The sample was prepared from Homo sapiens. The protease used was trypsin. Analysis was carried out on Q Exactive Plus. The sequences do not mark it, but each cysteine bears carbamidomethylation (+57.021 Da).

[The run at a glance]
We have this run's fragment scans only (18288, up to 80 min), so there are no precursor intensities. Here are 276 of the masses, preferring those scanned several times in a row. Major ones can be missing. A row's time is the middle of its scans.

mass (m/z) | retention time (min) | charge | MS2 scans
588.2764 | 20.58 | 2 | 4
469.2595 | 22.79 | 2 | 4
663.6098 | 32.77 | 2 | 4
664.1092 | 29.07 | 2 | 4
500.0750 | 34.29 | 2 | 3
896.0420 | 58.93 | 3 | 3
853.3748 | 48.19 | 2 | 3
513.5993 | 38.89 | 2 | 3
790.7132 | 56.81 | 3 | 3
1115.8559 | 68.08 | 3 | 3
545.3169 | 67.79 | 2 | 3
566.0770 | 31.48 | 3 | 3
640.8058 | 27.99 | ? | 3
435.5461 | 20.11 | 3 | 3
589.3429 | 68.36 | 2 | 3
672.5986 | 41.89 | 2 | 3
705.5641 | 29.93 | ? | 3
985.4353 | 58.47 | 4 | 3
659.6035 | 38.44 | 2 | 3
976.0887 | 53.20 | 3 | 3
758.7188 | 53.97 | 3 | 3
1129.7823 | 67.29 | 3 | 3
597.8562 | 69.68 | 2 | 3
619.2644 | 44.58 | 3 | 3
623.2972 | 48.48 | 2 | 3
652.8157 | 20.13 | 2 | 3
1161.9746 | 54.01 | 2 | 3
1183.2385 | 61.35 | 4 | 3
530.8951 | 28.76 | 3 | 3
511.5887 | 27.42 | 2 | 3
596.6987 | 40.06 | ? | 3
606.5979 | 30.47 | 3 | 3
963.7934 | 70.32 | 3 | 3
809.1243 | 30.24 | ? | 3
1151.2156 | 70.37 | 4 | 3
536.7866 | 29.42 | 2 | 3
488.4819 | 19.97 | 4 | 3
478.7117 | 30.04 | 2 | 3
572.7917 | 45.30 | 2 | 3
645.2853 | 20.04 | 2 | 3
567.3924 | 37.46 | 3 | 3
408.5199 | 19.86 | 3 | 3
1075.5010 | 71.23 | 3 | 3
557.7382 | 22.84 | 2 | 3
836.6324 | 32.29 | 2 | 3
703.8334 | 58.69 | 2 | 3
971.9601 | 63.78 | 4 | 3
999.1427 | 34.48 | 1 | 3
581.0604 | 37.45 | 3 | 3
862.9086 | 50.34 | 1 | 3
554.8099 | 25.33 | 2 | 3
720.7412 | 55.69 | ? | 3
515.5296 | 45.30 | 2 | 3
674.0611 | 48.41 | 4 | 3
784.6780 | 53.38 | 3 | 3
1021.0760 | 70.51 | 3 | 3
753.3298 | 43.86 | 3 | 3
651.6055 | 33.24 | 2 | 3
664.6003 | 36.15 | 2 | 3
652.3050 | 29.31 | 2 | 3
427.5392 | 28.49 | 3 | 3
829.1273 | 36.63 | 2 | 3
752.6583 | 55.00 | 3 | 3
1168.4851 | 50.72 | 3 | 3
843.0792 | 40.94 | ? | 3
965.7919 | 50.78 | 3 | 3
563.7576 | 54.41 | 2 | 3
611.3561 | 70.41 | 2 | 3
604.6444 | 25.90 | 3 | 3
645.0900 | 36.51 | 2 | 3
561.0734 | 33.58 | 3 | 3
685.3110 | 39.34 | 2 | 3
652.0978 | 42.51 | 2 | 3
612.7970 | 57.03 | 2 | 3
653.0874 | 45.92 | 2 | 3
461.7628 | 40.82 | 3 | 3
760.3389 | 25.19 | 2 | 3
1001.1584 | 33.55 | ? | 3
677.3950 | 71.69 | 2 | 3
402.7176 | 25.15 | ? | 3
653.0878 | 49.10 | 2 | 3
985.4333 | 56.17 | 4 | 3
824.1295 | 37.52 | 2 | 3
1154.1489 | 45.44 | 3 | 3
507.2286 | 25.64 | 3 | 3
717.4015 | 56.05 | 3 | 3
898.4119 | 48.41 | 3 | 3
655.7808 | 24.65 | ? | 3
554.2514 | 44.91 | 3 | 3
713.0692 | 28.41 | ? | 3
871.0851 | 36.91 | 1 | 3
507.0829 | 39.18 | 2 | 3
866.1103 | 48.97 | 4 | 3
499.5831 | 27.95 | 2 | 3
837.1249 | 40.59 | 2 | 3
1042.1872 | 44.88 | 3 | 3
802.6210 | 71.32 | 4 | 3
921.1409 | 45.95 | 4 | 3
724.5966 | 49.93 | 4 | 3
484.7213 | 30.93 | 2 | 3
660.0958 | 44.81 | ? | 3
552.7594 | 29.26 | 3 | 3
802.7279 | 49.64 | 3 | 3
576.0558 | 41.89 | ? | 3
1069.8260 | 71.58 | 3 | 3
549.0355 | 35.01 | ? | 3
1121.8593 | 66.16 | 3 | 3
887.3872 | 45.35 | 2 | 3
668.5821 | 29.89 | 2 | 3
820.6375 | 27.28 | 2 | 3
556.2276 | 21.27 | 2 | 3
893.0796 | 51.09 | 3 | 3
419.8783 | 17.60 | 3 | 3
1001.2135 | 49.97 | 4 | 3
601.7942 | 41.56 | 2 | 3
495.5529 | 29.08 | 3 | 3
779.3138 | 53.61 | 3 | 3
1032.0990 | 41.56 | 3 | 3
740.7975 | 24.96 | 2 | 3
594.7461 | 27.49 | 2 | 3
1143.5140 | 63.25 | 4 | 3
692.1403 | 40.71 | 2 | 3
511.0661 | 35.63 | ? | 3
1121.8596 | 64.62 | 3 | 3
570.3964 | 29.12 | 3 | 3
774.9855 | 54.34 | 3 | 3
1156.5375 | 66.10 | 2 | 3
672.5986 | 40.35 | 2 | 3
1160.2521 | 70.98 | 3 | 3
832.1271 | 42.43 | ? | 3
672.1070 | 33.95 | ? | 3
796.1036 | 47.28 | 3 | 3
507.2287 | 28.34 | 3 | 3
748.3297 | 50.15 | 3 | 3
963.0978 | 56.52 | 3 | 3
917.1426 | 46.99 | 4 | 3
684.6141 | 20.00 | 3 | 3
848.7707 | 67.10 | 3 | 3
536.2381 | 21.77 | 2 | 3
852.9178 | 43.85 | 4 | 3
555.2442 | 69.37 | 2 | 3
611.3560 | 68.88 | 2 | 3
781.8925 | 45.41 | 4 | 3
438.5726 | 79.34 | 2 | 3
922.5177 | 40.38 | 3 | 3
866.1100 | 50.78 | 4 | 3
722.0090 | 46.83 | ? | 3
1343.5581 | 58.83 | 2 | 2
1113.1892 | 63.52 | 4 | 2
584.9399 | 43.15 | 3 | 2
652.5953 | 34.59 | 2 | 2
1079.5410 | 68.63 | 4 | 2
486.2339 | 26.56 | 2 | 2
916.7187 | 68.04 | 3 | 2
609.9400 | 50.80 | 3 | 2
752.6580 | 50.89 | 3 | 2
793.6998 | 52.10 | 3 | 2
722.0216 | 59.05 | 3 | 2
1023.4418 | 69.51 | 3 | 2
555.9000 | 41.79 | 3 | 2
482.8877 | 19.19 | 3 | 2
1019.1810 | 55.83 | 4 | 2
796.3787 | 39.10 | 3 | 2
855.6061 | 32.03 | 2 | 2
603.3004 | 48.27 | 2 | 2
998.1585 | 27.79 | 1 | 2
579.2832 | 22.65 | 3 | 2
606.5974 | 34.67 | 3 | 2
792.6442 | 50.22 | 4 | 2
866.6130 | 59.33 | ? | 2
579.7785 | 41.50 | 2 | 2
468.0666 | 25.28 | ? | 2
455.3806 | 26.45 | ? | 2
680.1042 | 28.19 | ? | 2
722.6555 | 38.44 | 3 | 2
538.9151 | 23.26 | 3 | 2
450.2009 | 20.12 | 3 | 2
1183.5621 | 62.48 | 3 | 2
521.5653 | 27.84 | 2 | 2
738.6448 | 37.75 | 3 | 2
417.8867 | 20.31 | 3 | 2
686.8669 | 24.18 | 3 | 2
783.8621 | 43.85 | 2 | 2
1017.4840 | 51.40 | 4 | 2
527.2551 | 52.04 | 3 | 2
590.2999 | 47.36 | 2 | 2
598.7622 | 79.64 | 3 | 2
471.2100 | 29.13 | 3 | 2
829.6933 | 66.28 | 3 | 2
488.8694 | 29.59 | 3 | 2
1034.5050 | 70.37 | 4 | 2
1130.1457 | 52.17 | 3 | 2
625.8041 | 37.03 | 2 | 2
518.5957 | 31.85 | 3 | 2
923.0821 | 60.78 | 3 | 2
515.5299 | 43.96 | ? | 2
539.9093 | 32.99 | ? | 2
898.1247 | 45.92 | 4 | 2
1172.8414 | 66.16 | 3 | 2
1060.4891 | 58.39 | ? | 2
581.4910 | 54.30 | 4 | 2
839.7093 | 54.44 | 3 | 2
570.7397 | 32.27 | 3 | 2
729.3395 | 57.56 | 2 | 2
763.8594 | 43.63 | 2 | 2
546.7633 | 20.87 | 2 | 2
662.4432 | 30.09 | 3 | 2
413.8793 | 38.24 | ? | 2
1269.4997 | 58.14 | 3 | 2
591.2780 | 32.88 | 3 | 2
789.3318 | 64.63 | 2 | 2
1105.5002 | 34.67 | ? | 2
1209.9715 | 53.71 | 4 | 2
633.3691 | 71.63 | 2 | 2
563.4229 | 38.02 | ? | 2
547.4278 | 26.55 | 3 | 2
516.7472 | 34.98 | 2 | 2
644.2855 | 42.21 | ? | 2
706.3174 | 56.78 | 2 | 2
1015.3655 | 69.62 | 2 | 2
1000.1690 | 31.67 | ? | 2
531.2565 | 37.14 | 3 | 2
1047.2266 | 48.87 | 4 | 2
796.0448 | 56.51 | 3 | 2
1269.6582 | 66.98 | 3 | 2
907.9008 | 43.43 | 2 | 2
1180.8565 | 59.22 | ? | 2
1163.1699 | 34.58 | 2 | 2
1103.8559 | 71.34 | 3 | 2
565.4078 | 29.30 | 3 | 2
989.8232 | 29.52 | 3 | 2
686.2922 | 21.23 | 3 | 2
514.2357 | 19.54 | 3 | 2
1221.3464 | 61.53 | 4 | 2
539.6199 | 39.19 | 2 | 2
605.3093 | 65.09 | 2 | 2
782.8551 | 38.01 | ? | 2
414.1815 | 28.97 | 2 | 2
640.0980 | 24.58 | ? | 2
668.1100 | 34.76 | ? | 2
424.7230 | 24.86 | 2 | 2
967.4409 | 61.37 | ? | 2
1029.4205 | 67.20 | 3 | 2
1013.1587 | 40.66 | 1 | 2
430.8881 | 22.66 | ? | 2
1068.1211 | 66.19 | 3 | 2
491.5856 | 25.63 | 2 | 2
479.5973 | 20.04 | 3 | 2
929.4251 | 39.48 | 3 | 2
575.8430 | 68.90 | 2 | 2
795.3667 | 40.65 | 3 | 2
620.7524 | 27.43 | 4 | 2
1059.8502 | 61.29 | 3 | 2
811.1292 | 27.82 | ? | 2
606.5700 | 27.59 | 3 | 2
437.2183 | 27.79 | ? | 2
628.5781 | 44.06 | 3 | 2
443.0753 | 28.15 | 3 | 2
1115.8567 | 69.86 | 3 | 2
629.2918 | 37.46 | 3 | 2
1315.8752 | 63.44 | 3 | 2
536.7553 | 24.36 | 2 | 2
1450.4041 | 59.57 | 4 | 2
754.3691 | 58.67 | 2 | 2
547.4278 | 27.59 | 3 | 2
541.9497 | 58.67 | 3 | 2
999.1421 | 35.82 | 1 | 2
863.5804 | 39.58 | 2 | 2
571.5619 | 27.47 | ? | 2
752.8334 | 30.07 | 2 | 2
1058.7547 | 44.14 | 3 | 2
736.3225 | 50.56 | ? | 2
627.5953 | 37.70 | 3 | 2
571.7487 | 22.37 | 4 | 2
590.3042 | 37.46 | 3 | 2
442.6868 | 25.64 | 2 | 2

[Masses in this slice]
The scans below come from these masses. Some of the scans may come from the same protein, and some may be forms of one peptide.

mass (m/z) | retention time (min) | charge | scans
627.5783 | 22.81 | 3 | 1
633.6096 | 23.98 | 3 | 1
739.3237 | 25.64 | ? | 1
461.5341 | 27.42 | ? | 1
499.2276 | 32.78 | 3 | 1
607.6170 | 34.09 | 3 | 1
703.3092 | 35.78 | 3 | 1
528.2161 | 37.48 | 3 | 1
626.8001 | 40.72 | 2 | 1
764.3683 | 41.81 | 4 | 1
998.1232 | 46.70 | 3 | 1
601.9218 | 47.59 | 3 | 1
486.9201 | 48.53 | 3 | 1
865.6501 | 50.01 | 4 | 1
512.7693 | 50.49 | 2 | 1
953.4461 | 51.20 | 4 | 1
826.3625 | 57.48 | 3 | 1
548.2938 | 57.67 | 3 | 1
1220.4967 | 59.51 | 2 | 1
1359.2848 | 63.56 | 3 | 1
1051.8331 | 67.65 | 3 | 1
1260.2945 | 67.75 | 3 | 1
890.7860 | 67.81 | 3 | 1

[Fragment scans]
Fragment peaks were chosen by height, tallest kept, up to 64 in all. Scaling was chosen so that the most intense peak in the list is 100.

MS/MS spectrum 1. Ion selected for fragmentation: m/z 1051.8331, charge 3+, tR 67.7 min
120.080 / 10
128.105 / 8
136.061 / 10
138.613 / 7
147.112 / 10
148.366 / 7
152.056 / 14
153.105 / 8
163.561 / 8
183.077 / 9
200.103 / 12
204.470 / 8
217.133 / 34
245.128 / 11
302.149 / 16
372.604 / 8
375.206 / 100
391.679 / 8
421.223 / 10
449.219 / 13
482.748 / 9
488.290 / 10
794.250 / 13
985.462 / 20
Ranked matches:
  AQPFGFIDSDTDAEEERIPAT[+79.9663]PVVIPMK	low, 50%
  AQPFGFIDS[+79.9663]DTDAEEERIPATPVVIPMK	very low, 5%
These differ only in where the modification sits.
Protein: Mediator of DNA damage checkpoint protein 1 (MDC1, Q14676), if the peptide is right
Annotated peaks, assuming the first: 120.080 -> immonium F | 147.112 -> y1 | 183.077 -> b2-NH3 | 200.103 -> b2 | 217.133 -> int PF-CO | 245.128 -> int PF | 302.149 -> int PFG | 375.206 -> y3 | 449.219 -> int PFGF | 482.748 -> y8^2+ | 488.290 -> y4 | 985.462 -> y26^3+

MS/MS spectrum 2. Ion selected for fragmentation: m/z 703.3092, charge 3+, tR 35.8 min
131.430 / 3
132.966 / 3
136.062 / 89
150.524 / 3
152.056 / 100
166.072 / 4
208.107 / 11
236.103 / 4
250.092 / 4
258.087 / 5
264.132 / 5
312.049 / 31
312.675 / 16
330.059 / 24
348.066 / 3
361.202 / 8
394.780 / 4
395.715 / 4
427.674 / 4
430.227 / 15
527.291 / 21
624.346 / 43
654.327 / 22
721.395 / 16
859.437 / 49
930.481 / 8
Ranked matches:
  AGSSPCLGSSSAASS[+79.9663]PPPPASR	low, 45%
  AGSSPCLGSSSAAS[+79.9663]SPPPPASR	very low, 10%
These differ only in where the modification sits.
Protein: Helicase SRCAP (SRCAP, Q6ZRS2), if the peptide is right
Annotated peaks, assuming the first: 312.675 -> y6^2+ | 361.202 -> y7^2+ | 395.715 -> y8-H3PO4^2+ | 527.291 -> y5 | 624.346 -> y6 | 721.395 -> y7

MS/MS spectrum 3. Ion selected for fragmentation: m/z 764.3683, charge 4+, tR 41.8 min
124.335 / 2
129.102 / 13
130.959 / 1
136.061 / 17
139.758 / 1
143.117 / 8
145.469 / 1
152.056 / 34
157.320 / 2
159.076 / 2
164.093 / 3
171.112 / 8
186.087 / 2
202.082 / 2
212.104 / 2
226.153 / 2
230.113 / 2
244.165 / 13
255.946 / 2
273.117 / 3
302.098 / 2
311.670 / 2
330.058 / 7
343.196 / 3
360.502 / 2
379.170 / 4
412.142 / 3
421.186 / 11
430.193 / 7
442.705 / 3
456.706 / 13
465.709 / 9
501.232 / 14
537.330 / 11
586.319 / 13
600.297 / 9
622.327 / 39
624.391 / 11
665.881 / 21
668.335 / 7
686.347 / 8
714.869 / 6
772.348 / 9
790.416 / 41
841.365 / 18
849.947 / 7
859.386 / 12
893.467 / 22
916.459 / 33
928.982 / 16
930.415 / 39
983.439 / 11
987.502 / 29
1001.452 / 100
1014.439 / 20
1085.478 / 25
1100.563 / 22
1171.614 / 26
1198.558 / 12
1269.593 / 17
Ranked matches:
  KVDEGAGDSAAVASGGAQTLALAGS[+79.9663]PAPSGHPK	high, 99%
Protein: Opioid growth factor receptor (OGFR, Q9NZT2)
Annotated peaks: 129.102 -> y1-H2O | 143.117 -> int AV-CO | 159.076 -> int SA | 171.112 -> int AV | 186.087 -> int GAG | 202.082 -> int SGG | 212.104 -> int QT-H2O | 226.153 -> y2-H2O | 230.113 -> int QT | 244.165 -> y2 | 273.117 -> int ASGG | 302.098 -> int DEG | 311.670 -> y6^2+ | 343.196 -> b3 | 379.170 -> int PSGH | 421.186 -> b9-H2O^2+ | 430.193 -> b9^2+ | 456.706 -> b10-H2O^2+ | 465.709 -> b10^2+ | 501.232 -> b11^2+ | 586.319 -> y13-H3PO4^2+ | 600.297 -> b6 | 622.327 -> y6 | 772.348 -> b8 | 790.416 -> y8 | 841.365 -> b9-H2O | 849.947 -> y19-H3PO4^2+ | 859.386 -> b9 | 893.467 -> y20-H3PO4^2+ | 916.459 -> y10-H3PO4 | 928.982 -> y21-H3PO4^2+ | 930.415 -> b10 | 983.439 -> b11-H2O | 987.502 -> y11-H3PO4 | 1001.452 -> b11 | 1014.439 -> y10 | 1085.478 -> y11 | 1171.614 -> y13-H3PO4 | 1198.558 -> y12 | 1269.593 -> y13

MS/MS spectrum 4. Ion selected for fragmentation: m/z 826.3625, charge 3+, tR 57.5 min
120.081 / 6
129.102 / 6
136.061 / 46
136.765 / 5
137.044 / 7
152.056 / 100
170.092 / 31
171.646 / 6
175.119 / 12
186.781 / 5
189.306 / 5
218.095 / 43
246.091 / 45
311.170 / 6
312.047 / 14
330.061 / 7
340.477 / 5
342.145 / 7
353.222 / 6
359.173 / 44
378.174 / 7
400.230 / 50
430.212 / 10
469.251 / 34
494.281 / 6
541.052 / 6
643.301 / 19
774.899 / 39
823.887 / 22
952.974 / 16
Ranked matches:
  NMLAFSS[+79.9663]PAAGGVCEPLKS[+79.9663]PQR	medium, 70%
  NMLAFS[+79.9663]SPAAGGVCEPLKS[+79.9663]PQR	very low, 15%
These differ only in where the modification sits.
Protein: Zinc finger transcription factor Trps1 (TRPS1, Q9UHF7)
Annotated peaks, assuming the first: 120.081 -> immonium F | 175.119 -> y1 | 218.095 -> a2 | 246.091 -> b2 | 342.145 -> b3-NH3 | 359.173 -> b3 | 400.230 -> y3 | 430.212 -> b4 | 469.251 -> y4-H3PO4 | 774.899 -> y15-H3PO4^2+ | 823.887 -> y15^2+

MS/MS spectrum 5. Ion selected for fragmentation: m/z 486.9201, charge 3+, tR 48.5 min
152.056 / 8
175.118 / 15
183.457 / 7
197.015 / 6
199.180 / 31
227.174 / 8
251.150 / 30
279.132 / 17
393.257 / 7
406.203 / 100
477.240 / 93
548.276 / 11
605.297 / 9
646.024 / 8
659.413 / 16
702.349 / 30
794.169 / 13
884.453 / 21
Ranked matches:
  LLLHLS[+79.9663]PGAAGSSR	high, 99%
Protein: Zinc finger transcription factor Trps1 (TRPS1, Q9UHF7)
Annotated peaks: 175.118 -> y1 | 199.180 -> a2 | 227.174 -> b2 | 251.150 -> int LH | 406.203 -> y4 | 477.240 -> y5 | 548.276 -> y6 | 605.297 -> y7 | 702.349 -> y8 | 884.453 -> y10-H3PO4

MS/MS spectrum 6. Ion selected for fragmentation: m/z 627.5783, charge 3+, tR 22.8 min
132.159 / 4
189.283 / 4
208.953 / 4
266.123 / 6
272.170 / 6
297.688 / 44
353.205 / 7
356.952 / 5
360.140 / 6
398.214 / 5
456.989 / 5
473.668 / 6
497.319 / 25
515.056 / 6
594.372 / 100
Ranked matches:
  HQAS[+79.9663]DS[+79.9663]ENEEPPKPR	fairly high, 90%
Protein: Protein IWS1 homolog (IWS1, Q96ST2)
Annotated peaks: 266.123 -> b2 | 272.170 -> y2 | 297.688 -> y5^2+ | 353.205 -> y6-H2O^2+ | 497.319 -> y4 | 594.372 -> y5

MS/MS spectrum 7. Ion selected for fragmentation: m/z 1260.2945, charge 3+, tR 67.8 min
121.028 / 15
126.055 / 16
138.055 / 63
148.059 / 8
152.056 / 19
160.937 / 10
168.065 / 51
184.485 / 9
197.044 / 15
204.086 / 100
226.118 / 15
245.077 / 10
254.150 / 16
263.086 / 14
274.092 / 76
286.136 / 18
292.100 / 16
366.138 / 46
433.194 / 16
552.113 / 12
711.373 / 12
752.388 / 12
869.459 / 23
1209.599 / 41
Ranked matches:
  LSAAPCIRPSSS[+79.9663]PPTVAPASASLPQPILSNQGILGDE	very low, 35%
  LSAAPCIRPSS[+79.9663]SPPTVAPASASLPQPILSNQGILGDE	very low, 10%
  LSAAPCIRPS[+79.9663]SSPPTVAPASASLPQPILSNQGILGDE	very low, 10%
These differ only in where the modification sits.
Protein: Isoform 4 of Nischarin (NISCH, Q9Y2I1-4), if the peptide is right
Annotated peaks, assuming the first: 148.059 -> y1 | 245.077 -> y2-H2O | 254.150 -> b3-H2O | 263.086 -> y2 | 433.194 -> y4 | 869.459 -> b8 | 1209.599 -> b12-H3PO4

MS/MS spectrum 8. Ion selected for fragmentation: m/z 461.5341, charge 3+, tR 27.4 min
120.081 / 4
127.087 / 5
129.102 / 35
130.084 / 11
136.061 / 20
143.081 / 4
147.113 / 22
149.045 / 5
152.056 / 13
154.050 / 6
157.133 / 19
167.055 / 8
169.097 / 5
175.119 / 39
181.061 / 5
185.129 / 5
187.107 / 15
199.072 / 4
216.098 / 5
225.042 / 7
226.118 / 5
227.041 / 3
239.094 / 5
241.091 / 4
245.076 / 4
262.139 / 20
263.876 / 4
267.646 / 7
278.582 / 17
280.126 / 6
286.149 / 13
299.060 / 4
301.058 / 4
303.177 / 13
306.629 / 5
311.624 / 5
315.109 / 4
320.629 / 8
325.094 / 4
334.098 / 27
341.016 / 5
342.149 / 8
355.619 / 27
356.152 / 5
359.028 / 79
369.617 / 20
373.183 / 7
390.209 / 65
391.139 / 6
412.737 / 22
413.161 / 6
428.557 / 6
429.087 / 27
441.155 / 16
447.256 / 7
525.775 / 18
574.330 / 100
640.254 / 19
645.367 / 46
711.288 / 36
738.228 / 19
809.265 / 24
Ranked matches:
  SM[+15.9949]S[+79.9663]HQAAIASQR	fairly high, 90%
  S[+79.9663]M[+15.9949]SHQAAIASQR	very low, 5%
These differ only in where the modification sits.
Protein: Vacuolar protein sorting-associated protein 26B (VPS26B, Q4G0F5)
Annotated peaks, assuming the first: 143.081 -> int AA | 157.133 -> int AI-CO | 175.119 -> y1 | 185.129 -> int AI | 216.098 -> int SQ | 286.149 -> y2-NH3 | 303.177 -> y2 | 320.629 -> b6-H3PO4^2+ | 325.094 -> b5-H2O^2+ | 334.098 -> b5^2+ | 369.617 -> b6^2+ | 373.183 -> y3-NH3 | 390.209 -> y3 | 441.155 -> b4-H3PO4 | 525.775 -> y10-H3PO4^2+ | 574.330 -> y5 | 640.254 -> b6-H3PO4 | 645.367 -> y6 | 711.288 -> b7-H3PO4 | 738.228 -> b6 | 809.265 -> b7

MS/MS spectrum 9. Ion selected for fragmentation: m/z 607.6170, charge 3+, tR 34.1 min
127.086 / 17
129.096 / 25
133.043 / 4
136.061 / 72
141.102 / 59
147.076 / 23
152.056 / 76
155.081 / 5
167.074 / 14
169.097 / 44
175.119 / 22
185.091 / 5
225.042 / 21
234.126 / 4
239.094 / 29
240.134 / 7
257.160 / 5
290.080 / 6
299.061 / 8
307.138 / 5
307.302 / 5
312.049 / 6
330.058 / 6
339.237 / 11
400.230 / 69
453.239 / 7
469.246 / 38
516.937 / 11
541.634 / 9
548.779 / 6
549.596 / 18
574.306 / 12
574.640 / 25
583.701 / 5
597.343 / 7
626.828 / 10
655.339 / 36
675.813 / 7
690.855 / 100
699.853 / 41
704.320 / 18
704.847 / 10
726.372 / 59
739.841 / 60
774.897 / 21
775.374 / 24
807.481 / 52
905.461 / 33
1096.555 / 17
Ranked matches:
  SSPAAGGVCEPLKS[+79.9663]PQR	high, 99%
Protein: Zinc finger transcription factor Trps1 (TRPS1, Q9UHF7)
Annotated peaks: 133.043 -> immonium C(cam) | 141.102 -> int PA-CO | 147.076 -> a2 | 169.097 -> int PA | 175.119 -> y1 | 185.091 -> int SP | 240.134 -> int PAA | 290.080 -> int CE | 339.237 -> int PLK | 400.230 -> y3 | 453.239 -> y7^2+ | 469.246 -> y4-H3PO4 | 548.779 -> y9-H3PO4^2+ | 549.596 -> y15^3+ | 597.343 -> y5-H3PO4 | 626.828 -> y11-H3PO4^2+ | 655.339 -> y12-H3PO4^2+ | 675.813 -> y11^2+ | 690.855 -> y13-H3PO4^2+ | 704.320 -> y12^2+ | 726.372 -> y14-H3PO4^2+ | 739.841 -> y13^2+ | 774.897 -> y15-H3PO4^2+ | 775.374 -> y14^2+ | 807.481 -> y7-H3PO4 | 905.461 -> y7 | 1096.555 -> y9-H3PO4

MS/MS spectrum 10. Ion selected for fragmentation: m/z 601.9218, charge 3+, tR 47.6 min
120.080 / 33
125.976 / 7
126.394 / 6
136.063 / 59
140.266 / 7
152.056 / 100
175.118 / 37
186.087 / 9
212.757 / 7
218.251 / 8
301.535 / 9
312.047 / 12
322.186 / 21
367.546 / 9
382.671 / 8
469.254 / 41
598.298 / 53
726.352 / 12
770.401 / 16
Ranked matches:
  ANMHIS[+79.9663]ESQQEFFR	low, 50%
  ANMHISES[+79.9663]QQEFFR	low, 40%
These differ only in where the modification sits.
Protein: Uncharacterized protein C1orf21 (C1orf21, Q9H246)
Annotated peaks, assuming the first: 120.080 -> immonium F | 175.118 -> y1 | 186.087 -> b2 | 322.186 -> y2 | 469.254 -> y3 | 598.298 -> y4 | 726.352 -> y5

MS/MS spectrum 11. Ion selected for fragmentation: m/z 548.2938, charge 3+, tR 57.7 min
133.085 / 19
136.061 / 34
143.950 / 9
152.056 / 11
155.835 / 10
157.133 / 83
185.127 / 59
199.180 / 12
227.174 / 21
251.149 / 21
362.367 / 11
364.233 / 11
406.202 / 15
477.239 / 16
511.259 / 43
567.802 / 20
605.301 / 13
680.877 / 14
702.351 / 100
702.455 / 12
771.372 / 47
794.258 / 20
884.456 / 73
Against scan 5, this peptide measures about 184.12 Da heavier. The peaks in common include scan 5's y4, y5, y7 and y8.
Ranked matches:
  ALLLLHLS[+79.9663]PGAAGSSR	high, 99%
Protein: Zinc finger transcription factor Trps1 (TRPS1, Q9UHF7)
Annotated peaks: 157.133 -> a2 | 185.127 -> b2 | 199.180 -> int LL-CO | 227.174 -> int LL | 251.149 -> int LH | 364.233 -> int LLH | 406.202 -> y4 | 477.239 -> y5 | 511.259 -> y11-H3PO4^2+ | 567.802 -> y12-H3PO4^2+ | 605.301 -> y7 | 702.351 -> y8 | 771.372 -> y9-H3PO4 | 884.456 -> y10-H3PO4

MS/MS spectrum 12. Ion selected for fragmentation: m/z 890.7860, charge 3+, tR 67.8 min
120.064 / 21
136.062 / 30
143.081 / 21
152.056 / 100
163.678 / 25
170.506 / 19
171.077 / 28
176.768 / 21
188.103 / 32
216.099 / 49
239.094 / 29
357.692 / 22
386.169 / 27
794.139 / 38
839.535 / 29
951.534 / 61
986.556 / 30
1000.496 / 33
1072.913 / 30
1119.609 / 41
Ranked matches:
  NTSTVVS[+79.9663]PSLLEKDPAFQMITIAK	low, 40%
  NTSTVVSPS[+79.9663]LLEKDPAFQMITIAK	very low, 10%
These differ only in where the modification sits.
Protein: Syntaxin-binding protein 4 (STXBP4, Q6ZWJ1), if the peptide is right
Annotated peaks, assuming the first: 188.103 -> a2 | 216.099 -> b2 | 386.169 -> b4-H2O | 951.534 -> y8 | 1119.609 -> y10

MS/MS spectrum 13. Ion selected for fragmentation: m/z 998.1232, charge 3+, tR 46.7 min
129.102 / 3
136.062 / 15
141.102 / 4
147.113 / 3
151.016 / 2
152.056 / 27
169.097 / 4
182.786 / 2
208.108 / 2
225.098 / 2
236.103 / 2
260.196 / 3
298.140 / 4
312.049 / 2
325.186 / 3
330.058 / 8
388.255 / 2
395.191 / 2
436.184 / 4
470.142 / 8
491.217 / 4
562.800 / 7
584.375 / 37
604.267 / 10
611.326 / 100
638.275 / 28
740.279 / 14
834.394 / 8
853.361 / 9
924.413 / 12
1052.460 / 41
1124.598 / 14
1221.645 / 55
Ranked matches:
  SHVEDGDIAGAPASS[+79.9663]PEAPPAEQDPVQLK	medium, 70%
  SHVEDGDIAGAPAS[+79.9663]SPEAPPAEQDPVQLK	very low, 15%
These differ only in where the modification sits.
Protein: Ribosome-binding protein 1 (RRBP1, Q9P2E9)
Annotated peaks, assuming the first: 129.102 -> y1-H2O | 141.102 -> int AP-CO | 147.113 -> y1 | 169.097 -> int AP | 225.098 -> b2 | 260.196 -> y2 | 298.140 -> int PEA | 325.186 -> int PVQ | 388.255 -> y3 | 395.191 -> int PEAP | 491.217 -> b10^2+ | 562.800 -> y10^2+ | 584.375 -> y5 | 611.326 -> y11^2+ | 638.275 -> int PPAEQD | 740.279 -> b7 | 853.361 -> b8 | 924.413 -> b9 | 1052.460 -> b11 | 1124.598 -> y10 | 1221.645 -> y11

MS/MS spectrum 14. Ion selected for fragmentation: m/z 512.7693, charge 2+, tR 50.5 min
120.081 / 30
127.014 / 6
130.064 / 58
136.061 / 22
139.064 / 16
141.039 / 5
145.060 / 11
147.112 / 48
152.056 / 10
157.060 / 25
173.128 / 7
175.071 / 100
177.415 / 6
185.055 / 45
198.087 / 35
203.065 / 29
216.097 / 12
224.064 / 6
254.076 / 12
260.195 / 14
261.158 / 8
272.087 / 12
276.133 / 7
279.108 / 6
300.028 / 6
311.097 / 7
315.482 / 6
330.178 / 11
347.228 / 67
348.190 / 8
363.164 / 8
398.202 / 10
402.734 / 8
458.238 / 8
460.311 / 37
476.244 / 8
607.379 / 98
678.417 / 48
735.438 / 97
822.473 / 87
Ranked matches:
  DSSGAFLSLK	high, 99%
Protein: GRB10-interacting GYF protein 2 (GIGYF2, Q6Y7W6)
Annotated peaks: 120.081 -> immonium F | 145.060 -> int SG | 147.112 -> y1 | 175.071 -> a2 | 185.055 -> b2-H2O | 198.087 -> int SGA-H2O | 203.065 -> b2 | 216.097 -> int SGA | 260.195 -> y2 | 261.158 -> int FL | 272.087 -> b3-H2O | 276.133 -> int GAF | 330.178 -> int FLS-H2O | 347.228 -> y3 | 348.190 -> int FLS | 363.164 -> int SGAF | 402.734 -> y8-H2O^2+ | 460.311 -> y4 | 607.379 -> y5 | 678.417 -> y6 | 735.438 -> y7 | 822.473 -> y8

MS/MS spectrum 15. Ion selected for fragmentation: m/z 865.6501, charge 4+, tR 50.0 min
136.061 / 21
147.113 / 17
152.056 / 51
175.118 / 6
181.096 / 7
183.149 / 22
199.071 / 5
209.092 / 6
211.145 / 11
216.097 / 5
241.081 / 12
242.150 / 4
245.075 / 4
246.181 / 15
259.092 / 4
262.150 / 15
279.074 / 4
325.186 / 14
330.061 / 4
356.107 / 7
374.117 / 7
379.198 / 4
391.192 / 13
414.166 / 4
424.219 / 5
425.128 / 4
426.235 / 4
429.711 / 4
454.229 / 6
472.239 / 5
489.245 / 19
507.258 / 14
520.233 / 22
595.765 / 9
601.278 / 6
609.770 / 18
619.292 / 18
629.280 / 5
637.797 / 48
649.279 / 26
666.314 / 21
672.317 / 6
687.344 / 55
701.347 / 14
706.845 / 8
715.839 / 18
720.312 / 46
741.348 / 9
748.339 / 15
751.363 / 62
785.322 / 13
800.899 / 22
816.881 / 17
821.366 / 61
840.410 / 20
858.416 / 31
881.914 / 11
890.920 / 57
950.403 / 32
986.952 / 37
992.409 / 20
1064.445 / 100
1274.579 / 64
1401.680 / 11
Ranked matches:
  APVSSTESVIQSNTPT[+79.9663]PPPSQPLNETAEEESR	medium, 80%
  APVSSTESVIQSNTPTPPPS[+79.9663]QPLNETAEEESR	very low, 5%
These differ only in where the modification sits.
Protein: Echinoderm microtubule-associated protein-like 4 (EML4, Q9HC35)
Annotated peaks, assuming the first: 175.118 -> y1 | 183.149 -> int PL-CO | 211.145 -> int PL | 216.097 -> int QS | 241.081 -> int EE-H2O | 242.150 -> int IQ | 259.092 -> int EE | 262.150 -> y2 | 279.074 -> int PT[+79.9663] | 325.186 -> int PLN | 379.198 -> int PPPS | 391.192 -> y3 | 424.219 -> b5-H2O | 426.235 -> int SQPL | 454.229 -> int PLNE | 472.239 -> int PVSST | 507.258 -> int PPPSQ | 520.233 -> y4 | 601.278 -> int PVSSTE | 629.280 -> y11-NH3^2+ | 637.797 -> y11^2+ | 649.279 -> y5 | 672.317 -> b7 | 720.312 -> y6 | 821.366 -> y7 | 840.410 -> b9-H2O | 858.416 -> b9 | 881.914 -> y16-H2O^2+ | 890.920 -> y16^2+ | 950.403 -> y8 | 1064.445 -> y9 | 1274.579 -> y11 | 1401.680 -> b14

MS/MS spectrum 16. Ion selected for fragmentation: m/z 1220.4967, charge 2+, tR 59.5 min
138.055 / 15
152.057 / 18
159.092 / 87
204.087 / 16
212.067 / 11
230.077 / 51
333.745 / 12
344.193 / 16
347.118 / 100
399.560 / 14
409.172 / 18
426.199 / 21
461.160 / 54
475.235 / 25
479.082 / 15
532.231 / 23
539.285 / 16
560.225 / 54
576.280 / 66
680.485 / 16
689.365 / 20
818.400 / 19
Ranked matches:
  WCNVQSTQDEFEELTMS[+79.9663]QK	fairly high, 90%
Protein: Deoxycytidine kinase (DCK, P27707)
Annotated peaks: 159.092 -> immonium W | 344.193 -> y3-H3PO4 | 347.118 -> b2 | 461.160 -> b3 | 475.235 -> y4-H3PO4 | 532.231 -> a4 | 560.225 -> b4 | 576.280 -> y5-H3PO4 | 689.365 -> y6-H3PO4 | 818.400 -> y7-H3PO4

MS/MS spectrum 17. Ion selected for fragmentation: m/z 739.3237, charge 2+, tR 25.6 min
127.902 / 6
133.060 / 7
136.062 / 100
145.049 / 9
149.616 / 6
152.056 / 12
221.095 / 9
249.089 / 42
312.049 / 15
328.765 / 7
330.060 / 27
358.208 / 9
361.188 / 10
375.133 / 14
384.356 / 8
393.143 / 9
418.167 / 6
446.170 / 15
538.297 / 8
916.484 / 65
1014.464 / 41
Ranked matches:
  M[+15.9949]TGSAPPPSPT[+79.9663]PNK	low, 50%
  M[+15.9949]TGSAPPPS[+79.9663]PTPNK	low, 40%
These differ only in where the modification sits.
Protein: Zinc finger MYM-type protein 2 (ZMYM2, Q9UBW7)
Annotated peaks, assuming the first: 221.095 -> a2 | 249.089 -> b2 | 358.208 -> y3 | 375.133 -> b4-H2O | 393.143 -> b4 | 446.170 -> b5-H2O | 538.297 -> y5-H3PO4 | 916.484 -> y9-H3PO4 | 1014.464 -> y9

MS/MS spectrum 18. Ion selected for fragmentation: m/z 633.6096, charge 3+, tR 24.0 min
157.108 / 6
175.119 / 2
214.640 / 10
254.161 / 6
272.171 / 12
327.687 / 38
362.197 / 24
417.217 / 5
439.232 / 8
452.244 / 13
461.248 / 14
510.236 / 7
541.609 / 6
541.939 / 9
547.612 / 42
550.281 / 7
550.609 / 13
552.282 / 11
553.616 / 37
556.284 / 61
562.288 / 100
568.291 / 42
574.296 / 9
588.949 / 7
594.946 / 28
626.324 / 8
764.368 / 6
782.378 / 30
Ranked matches:
  RPAEATSS[+79.9663]PTS[+79.9663]PERPR	fairly high, 90%
  RPAEATS[+79.9663]SPTS[+79.9663]PERPR	very low, 5%
These differ only in where the modification sits.
Protein: Multiple myeloma tumor-associated protein 2 (MMTAG2, Q9BU76)
Annotated peaks, assuming the first: 157.108 -> y1-H2O | 175.119 -> y1 | 214.640 -> y3^2+ | 254.161 -> b2 | 272.171 -> y2 | 327.687 -> y5^2+ | 362.197 -> y6-H3PO4^2+ | 461.248 -> y8-H3PO4^2+ | 510.236 -> y8^2+ | 626.324 -> b6 | 782.378 -> b8-H3PO4

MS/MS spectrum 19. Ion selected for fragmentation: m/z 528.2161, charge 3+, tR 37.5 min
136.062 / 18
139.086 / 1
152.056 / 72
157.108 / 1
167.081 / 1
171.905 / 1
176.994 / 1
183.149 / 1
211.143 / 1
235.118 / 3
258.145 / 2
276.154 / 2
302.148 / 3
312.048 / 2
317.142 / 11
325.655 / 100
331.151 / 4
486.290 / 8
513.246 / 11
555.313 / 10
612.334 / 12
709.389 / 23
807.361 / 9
Ranked matches:
  HPNYS[+79.9663]PPGS[+79.9663]PIEK	fairly high, 95%
Protein: Zinc finger transcription factor Trps1 (TRPS1, Q9UHF7)
Annotated peaks: 235.118 -> b2 | 258.145 -> y2-H2O | 276.154 -> y2 | 331.151 -> b3-H2O | 486.290 -> y4 | 555.313 -> y5-H3PO4 | 612.334 -> y6-H3PO4 | 709.389 -> y7-H3PO4 | 807.361 -> y7

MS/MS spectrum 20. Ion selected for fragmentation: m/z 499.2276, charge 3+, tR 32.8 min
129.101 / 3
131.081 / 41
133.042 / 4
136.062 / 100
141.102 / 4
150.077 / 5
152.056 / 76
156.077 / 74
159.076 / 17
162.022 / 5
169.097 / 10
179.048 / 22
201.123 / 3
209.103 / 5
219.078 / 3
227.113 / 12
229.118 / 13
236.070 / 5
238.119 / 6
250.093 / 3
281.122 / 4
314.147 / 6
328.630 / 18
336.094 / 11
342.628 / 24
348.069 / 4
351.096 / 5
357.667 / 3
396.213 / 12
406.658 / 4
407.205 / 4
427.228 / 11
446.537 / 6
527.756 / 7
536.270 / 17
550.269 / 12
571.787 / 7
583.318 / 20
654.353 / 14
Ranked matches:
  SAPAS[+79.9663]PNHAGVLSAH	high, 99%
Protein: Forkhead box protein K2 (FOXK2, Q01167)
Annotated peaks: 131.081 -> a2 | 156.077 -> y1 | 159.076 -> b2 | 209.103 -> y2-H2O | 227.113 -> y2 | 238.119 -> b3-H2O | 314.147 -> y3 | 336.094 -> int PAS[+79.9663] | 396.213 -> y8^2+ | 427.228 -> y4 | 446.537 -> y13^3+ | 536.270 -> y11-H3PO4^2+ | 571.787 -> y12-H3PO4^2+ | 583.318 -> y6 | 654.353 -> y7

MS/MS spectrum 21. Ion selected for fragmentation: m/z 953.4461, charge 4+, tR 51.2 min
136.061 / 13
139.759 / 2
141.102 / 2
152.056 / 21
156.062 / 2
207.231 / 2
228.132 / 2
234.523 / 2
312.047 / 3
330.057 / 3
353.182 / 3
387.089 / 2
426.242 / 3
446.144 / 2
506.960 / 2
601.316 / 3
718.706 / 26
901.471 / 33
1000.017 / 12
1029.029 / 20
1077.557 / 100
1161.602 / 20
Ranked matches:
  GSGS[+79.9663]STSLSTVGSEGDPAPGPTPACSASRPEPLPGPPIR	very low, 10%
  GSGSS[+79.9663]TSLSTVGSEGDPAPGPTPACSASRPEPLPGPPIR	very low, 10%
  GSGSSTS[+79.9663]LSTVGSEGDPAPGPTPACSASRPEPLPGPPIR	very low, 10%
  GSGSSTSLS[+79.9663]TVGSEGDPAPGPTPACSASRPEPLPGPPIR	very low, 10%
These differ only in where the modification sits.
Protein: Pleckstrin homology domain-containing family G member 2 (PLEKHG2, Q9H7P9), if the peptide is right
Annotated peaks, assuming the first: 353.182 -> int PGPT | 601.316 -> y17^3+ | 718.706 -> y21^3+ | 901.471 -> y17^2+ | 1029.029 -> y20^2+ | 1077.557 -> y21^2+ | 1161.602 -> y23^2+

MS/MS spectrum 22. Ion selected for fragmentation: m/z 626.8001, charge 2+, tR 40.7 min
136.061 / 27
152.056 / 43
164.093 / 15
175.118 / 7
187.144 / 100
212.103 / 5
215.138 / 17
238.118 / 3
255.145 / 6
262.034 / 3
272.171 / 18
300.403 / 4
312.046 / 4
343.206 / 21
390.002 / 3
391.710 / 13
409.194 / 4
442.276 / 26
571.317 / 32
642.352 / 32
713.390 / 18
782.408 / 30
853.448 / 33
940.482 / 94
Ranked matches:
  TLSAS[+79.9663]AAEVAPR	high, 99%
Protein: Tyrosine-protein phosphatase non-receptor type 21 (PTPN21, Q16825)
Annotated peaks: 175.118 -> y1 | 187.144 -> a2 | 215.138 -> b2 | 255.145 -> y2-NH3 | 272.171 -> y2 | 343.206 -> y3 | 391.710 -> y8-H3PO4^2+ | 442.276 -> y4 | 571.317 -> y5 | 642.352 -> y6 | 713.390 -> y7 | 782.408 -> y8-H3PO4 | 853.448 -> y9-H3PO4 | 940.482 -> y10-H3PO4

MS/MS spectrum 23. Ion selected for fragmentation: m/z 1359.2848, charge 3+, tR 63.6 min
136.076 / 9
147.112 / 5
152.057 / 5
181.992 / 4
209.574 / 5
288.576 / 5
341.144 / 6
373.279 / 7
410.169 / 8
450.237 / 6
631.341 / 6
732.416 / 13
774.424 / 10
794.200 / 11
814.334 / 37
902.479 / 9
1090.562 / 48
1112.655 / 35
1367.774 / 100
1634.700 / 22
Ranked matches:
  RTFQQIQEEEDDDYPGSYS[+79.9663]PQDPSAGPLLTEELIK	low, 45%
  RTFQQIQEEEDDDYPGS[+79.9663]YSPQDPSAGPLLTEELIK	very low, 10%
These differ only in where the modification sits.
Protein: Regulation of nuclear pre-mRNA domain-containing protein 1B (RPRD1B, Q9NQG5), if the peptide is right
Annotated peaks, assuming the first: 136.076 -> immonium Y | 147.112 -> y1 | 341.144 -> int PQD | 373.279 -> y3 | 732.416 -> y6 | 774.424 -> b6 | 902.479 -> b7 | 1112.655 -> y10 | 1367.774 -> y13 | 1634.700 -> b13

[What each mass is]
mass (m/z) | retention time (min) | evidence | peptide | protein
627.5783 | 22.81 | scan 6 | HQAS[+79.9663]DS[+79.9663]ENEEPPKPR | IWS1
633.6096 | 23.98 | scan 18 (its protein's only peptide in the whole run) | RPAEATSS[+79.9663]PTS[+79.9663]PERPR (site uncertain) | MMTAG2 (rests on one peptide)
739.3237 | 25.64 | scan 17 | M[+15.9949]TGSAPPPSPT[+79.9663]PNK (site uncertain) | ZMYM2
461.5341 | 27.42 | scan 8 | SM[+15.9949]S[+79.9663]HQAAIASQR (site uncertain) | VPS26B
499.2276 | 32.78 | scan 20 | SAPAS[+79.9663]PNHAGVLSAH | FOXK2
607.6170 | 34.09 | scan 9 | SSPAAGGVCEPLKS[+79.9663]PQR | TRPS1
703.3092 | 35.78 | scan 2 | AGSSPCLGSSSAASS[+79.9663]PPPPASR (only a guess) | SRCAP, if the peptide is right
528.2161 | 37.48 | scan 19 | HPNYS[+79.9663]PPGS[+79.9663]PIEK | TRPS1
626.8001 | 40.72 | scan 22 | TLSAS[+79.9663]AAEVAPR | PTPN21
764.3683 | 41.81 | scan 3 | KVDEGAGDSAAVASGGAQTLALAGS[+79.9663]PAPSGHPK | OGFR
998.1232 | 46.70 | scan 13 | SHVEDGDIAGAPASS[+79.9663]PEAPPAEQDPVQLK (site uncertain) | RRBP1
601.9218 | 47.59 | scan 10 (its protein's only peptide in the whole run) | ANMHIS[+79.9663]ESQQEFFR (site uncertain) | C1orf21 (rests on one peptide)
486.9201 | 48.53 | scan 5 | LLLHLS[+79.9663]PGAAGSSR | TRPS1
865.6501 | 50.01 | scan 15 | APVSSTESVIQSNTPT[+79.9663]PPPSQPLNETAEEESR (site uncertain) | EML4
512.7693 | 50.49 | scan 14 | DSSGAFLSLK | GIGYF2
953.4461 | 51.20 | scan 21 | GSGS[+79.9663]STSLSTVGSEGDPAPGPTPACSASRPEPLPGPPIR (only a guess) | PLEKHG2, if the peptide is right
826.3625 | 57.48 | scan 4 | NMLAFSS[+79.9663]PAAGGVCEPLKS[+79.9663]PQR (site uncertain) | TRPS1
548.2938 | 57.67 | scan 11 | ALLLLHLS[+79.9663]PGAAGSSR | TRPS1
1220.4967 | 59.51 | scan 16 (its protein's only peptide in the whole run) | WCNVQSTQDEFEELTMS[+79.9663]QK | DCK (rests on one peptide)
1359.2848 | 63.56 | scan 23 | RTFQQIQEEEDDDYPGSYS[+79.9663]PQDPSAGPLLTEELIK (only a guess) | RPRD1B, if the peptide is right
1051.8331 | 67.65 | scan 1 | AQPFGFIDSDTDAEEERIPAT[+79.9663]PVVIPMK (uncertain) | MDC1, if the peptide is right
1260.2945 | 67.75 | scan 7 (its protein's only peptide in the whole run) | LSAAPCIRPSSS[+79.9663]PPTVAPASASLPQPILSNQGILGDE (only a guess) | NISCH, if the peptide is right (rests on one peptide)
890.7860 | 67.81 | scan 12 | NTSTVVS[+79.9663]PSLLEKDPAFQMITIAK (only a guess) | STXBP4, if the peptide is right

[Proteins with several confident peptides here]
- Scans 4, 5, 9, 11 and 19: 5 peptides of Zinc finger transcription factor Trps1 (TRPS1, Q9UHF7). These scans cover residues 109-130, 596-611 and 1077-1089 of its 1281 residues.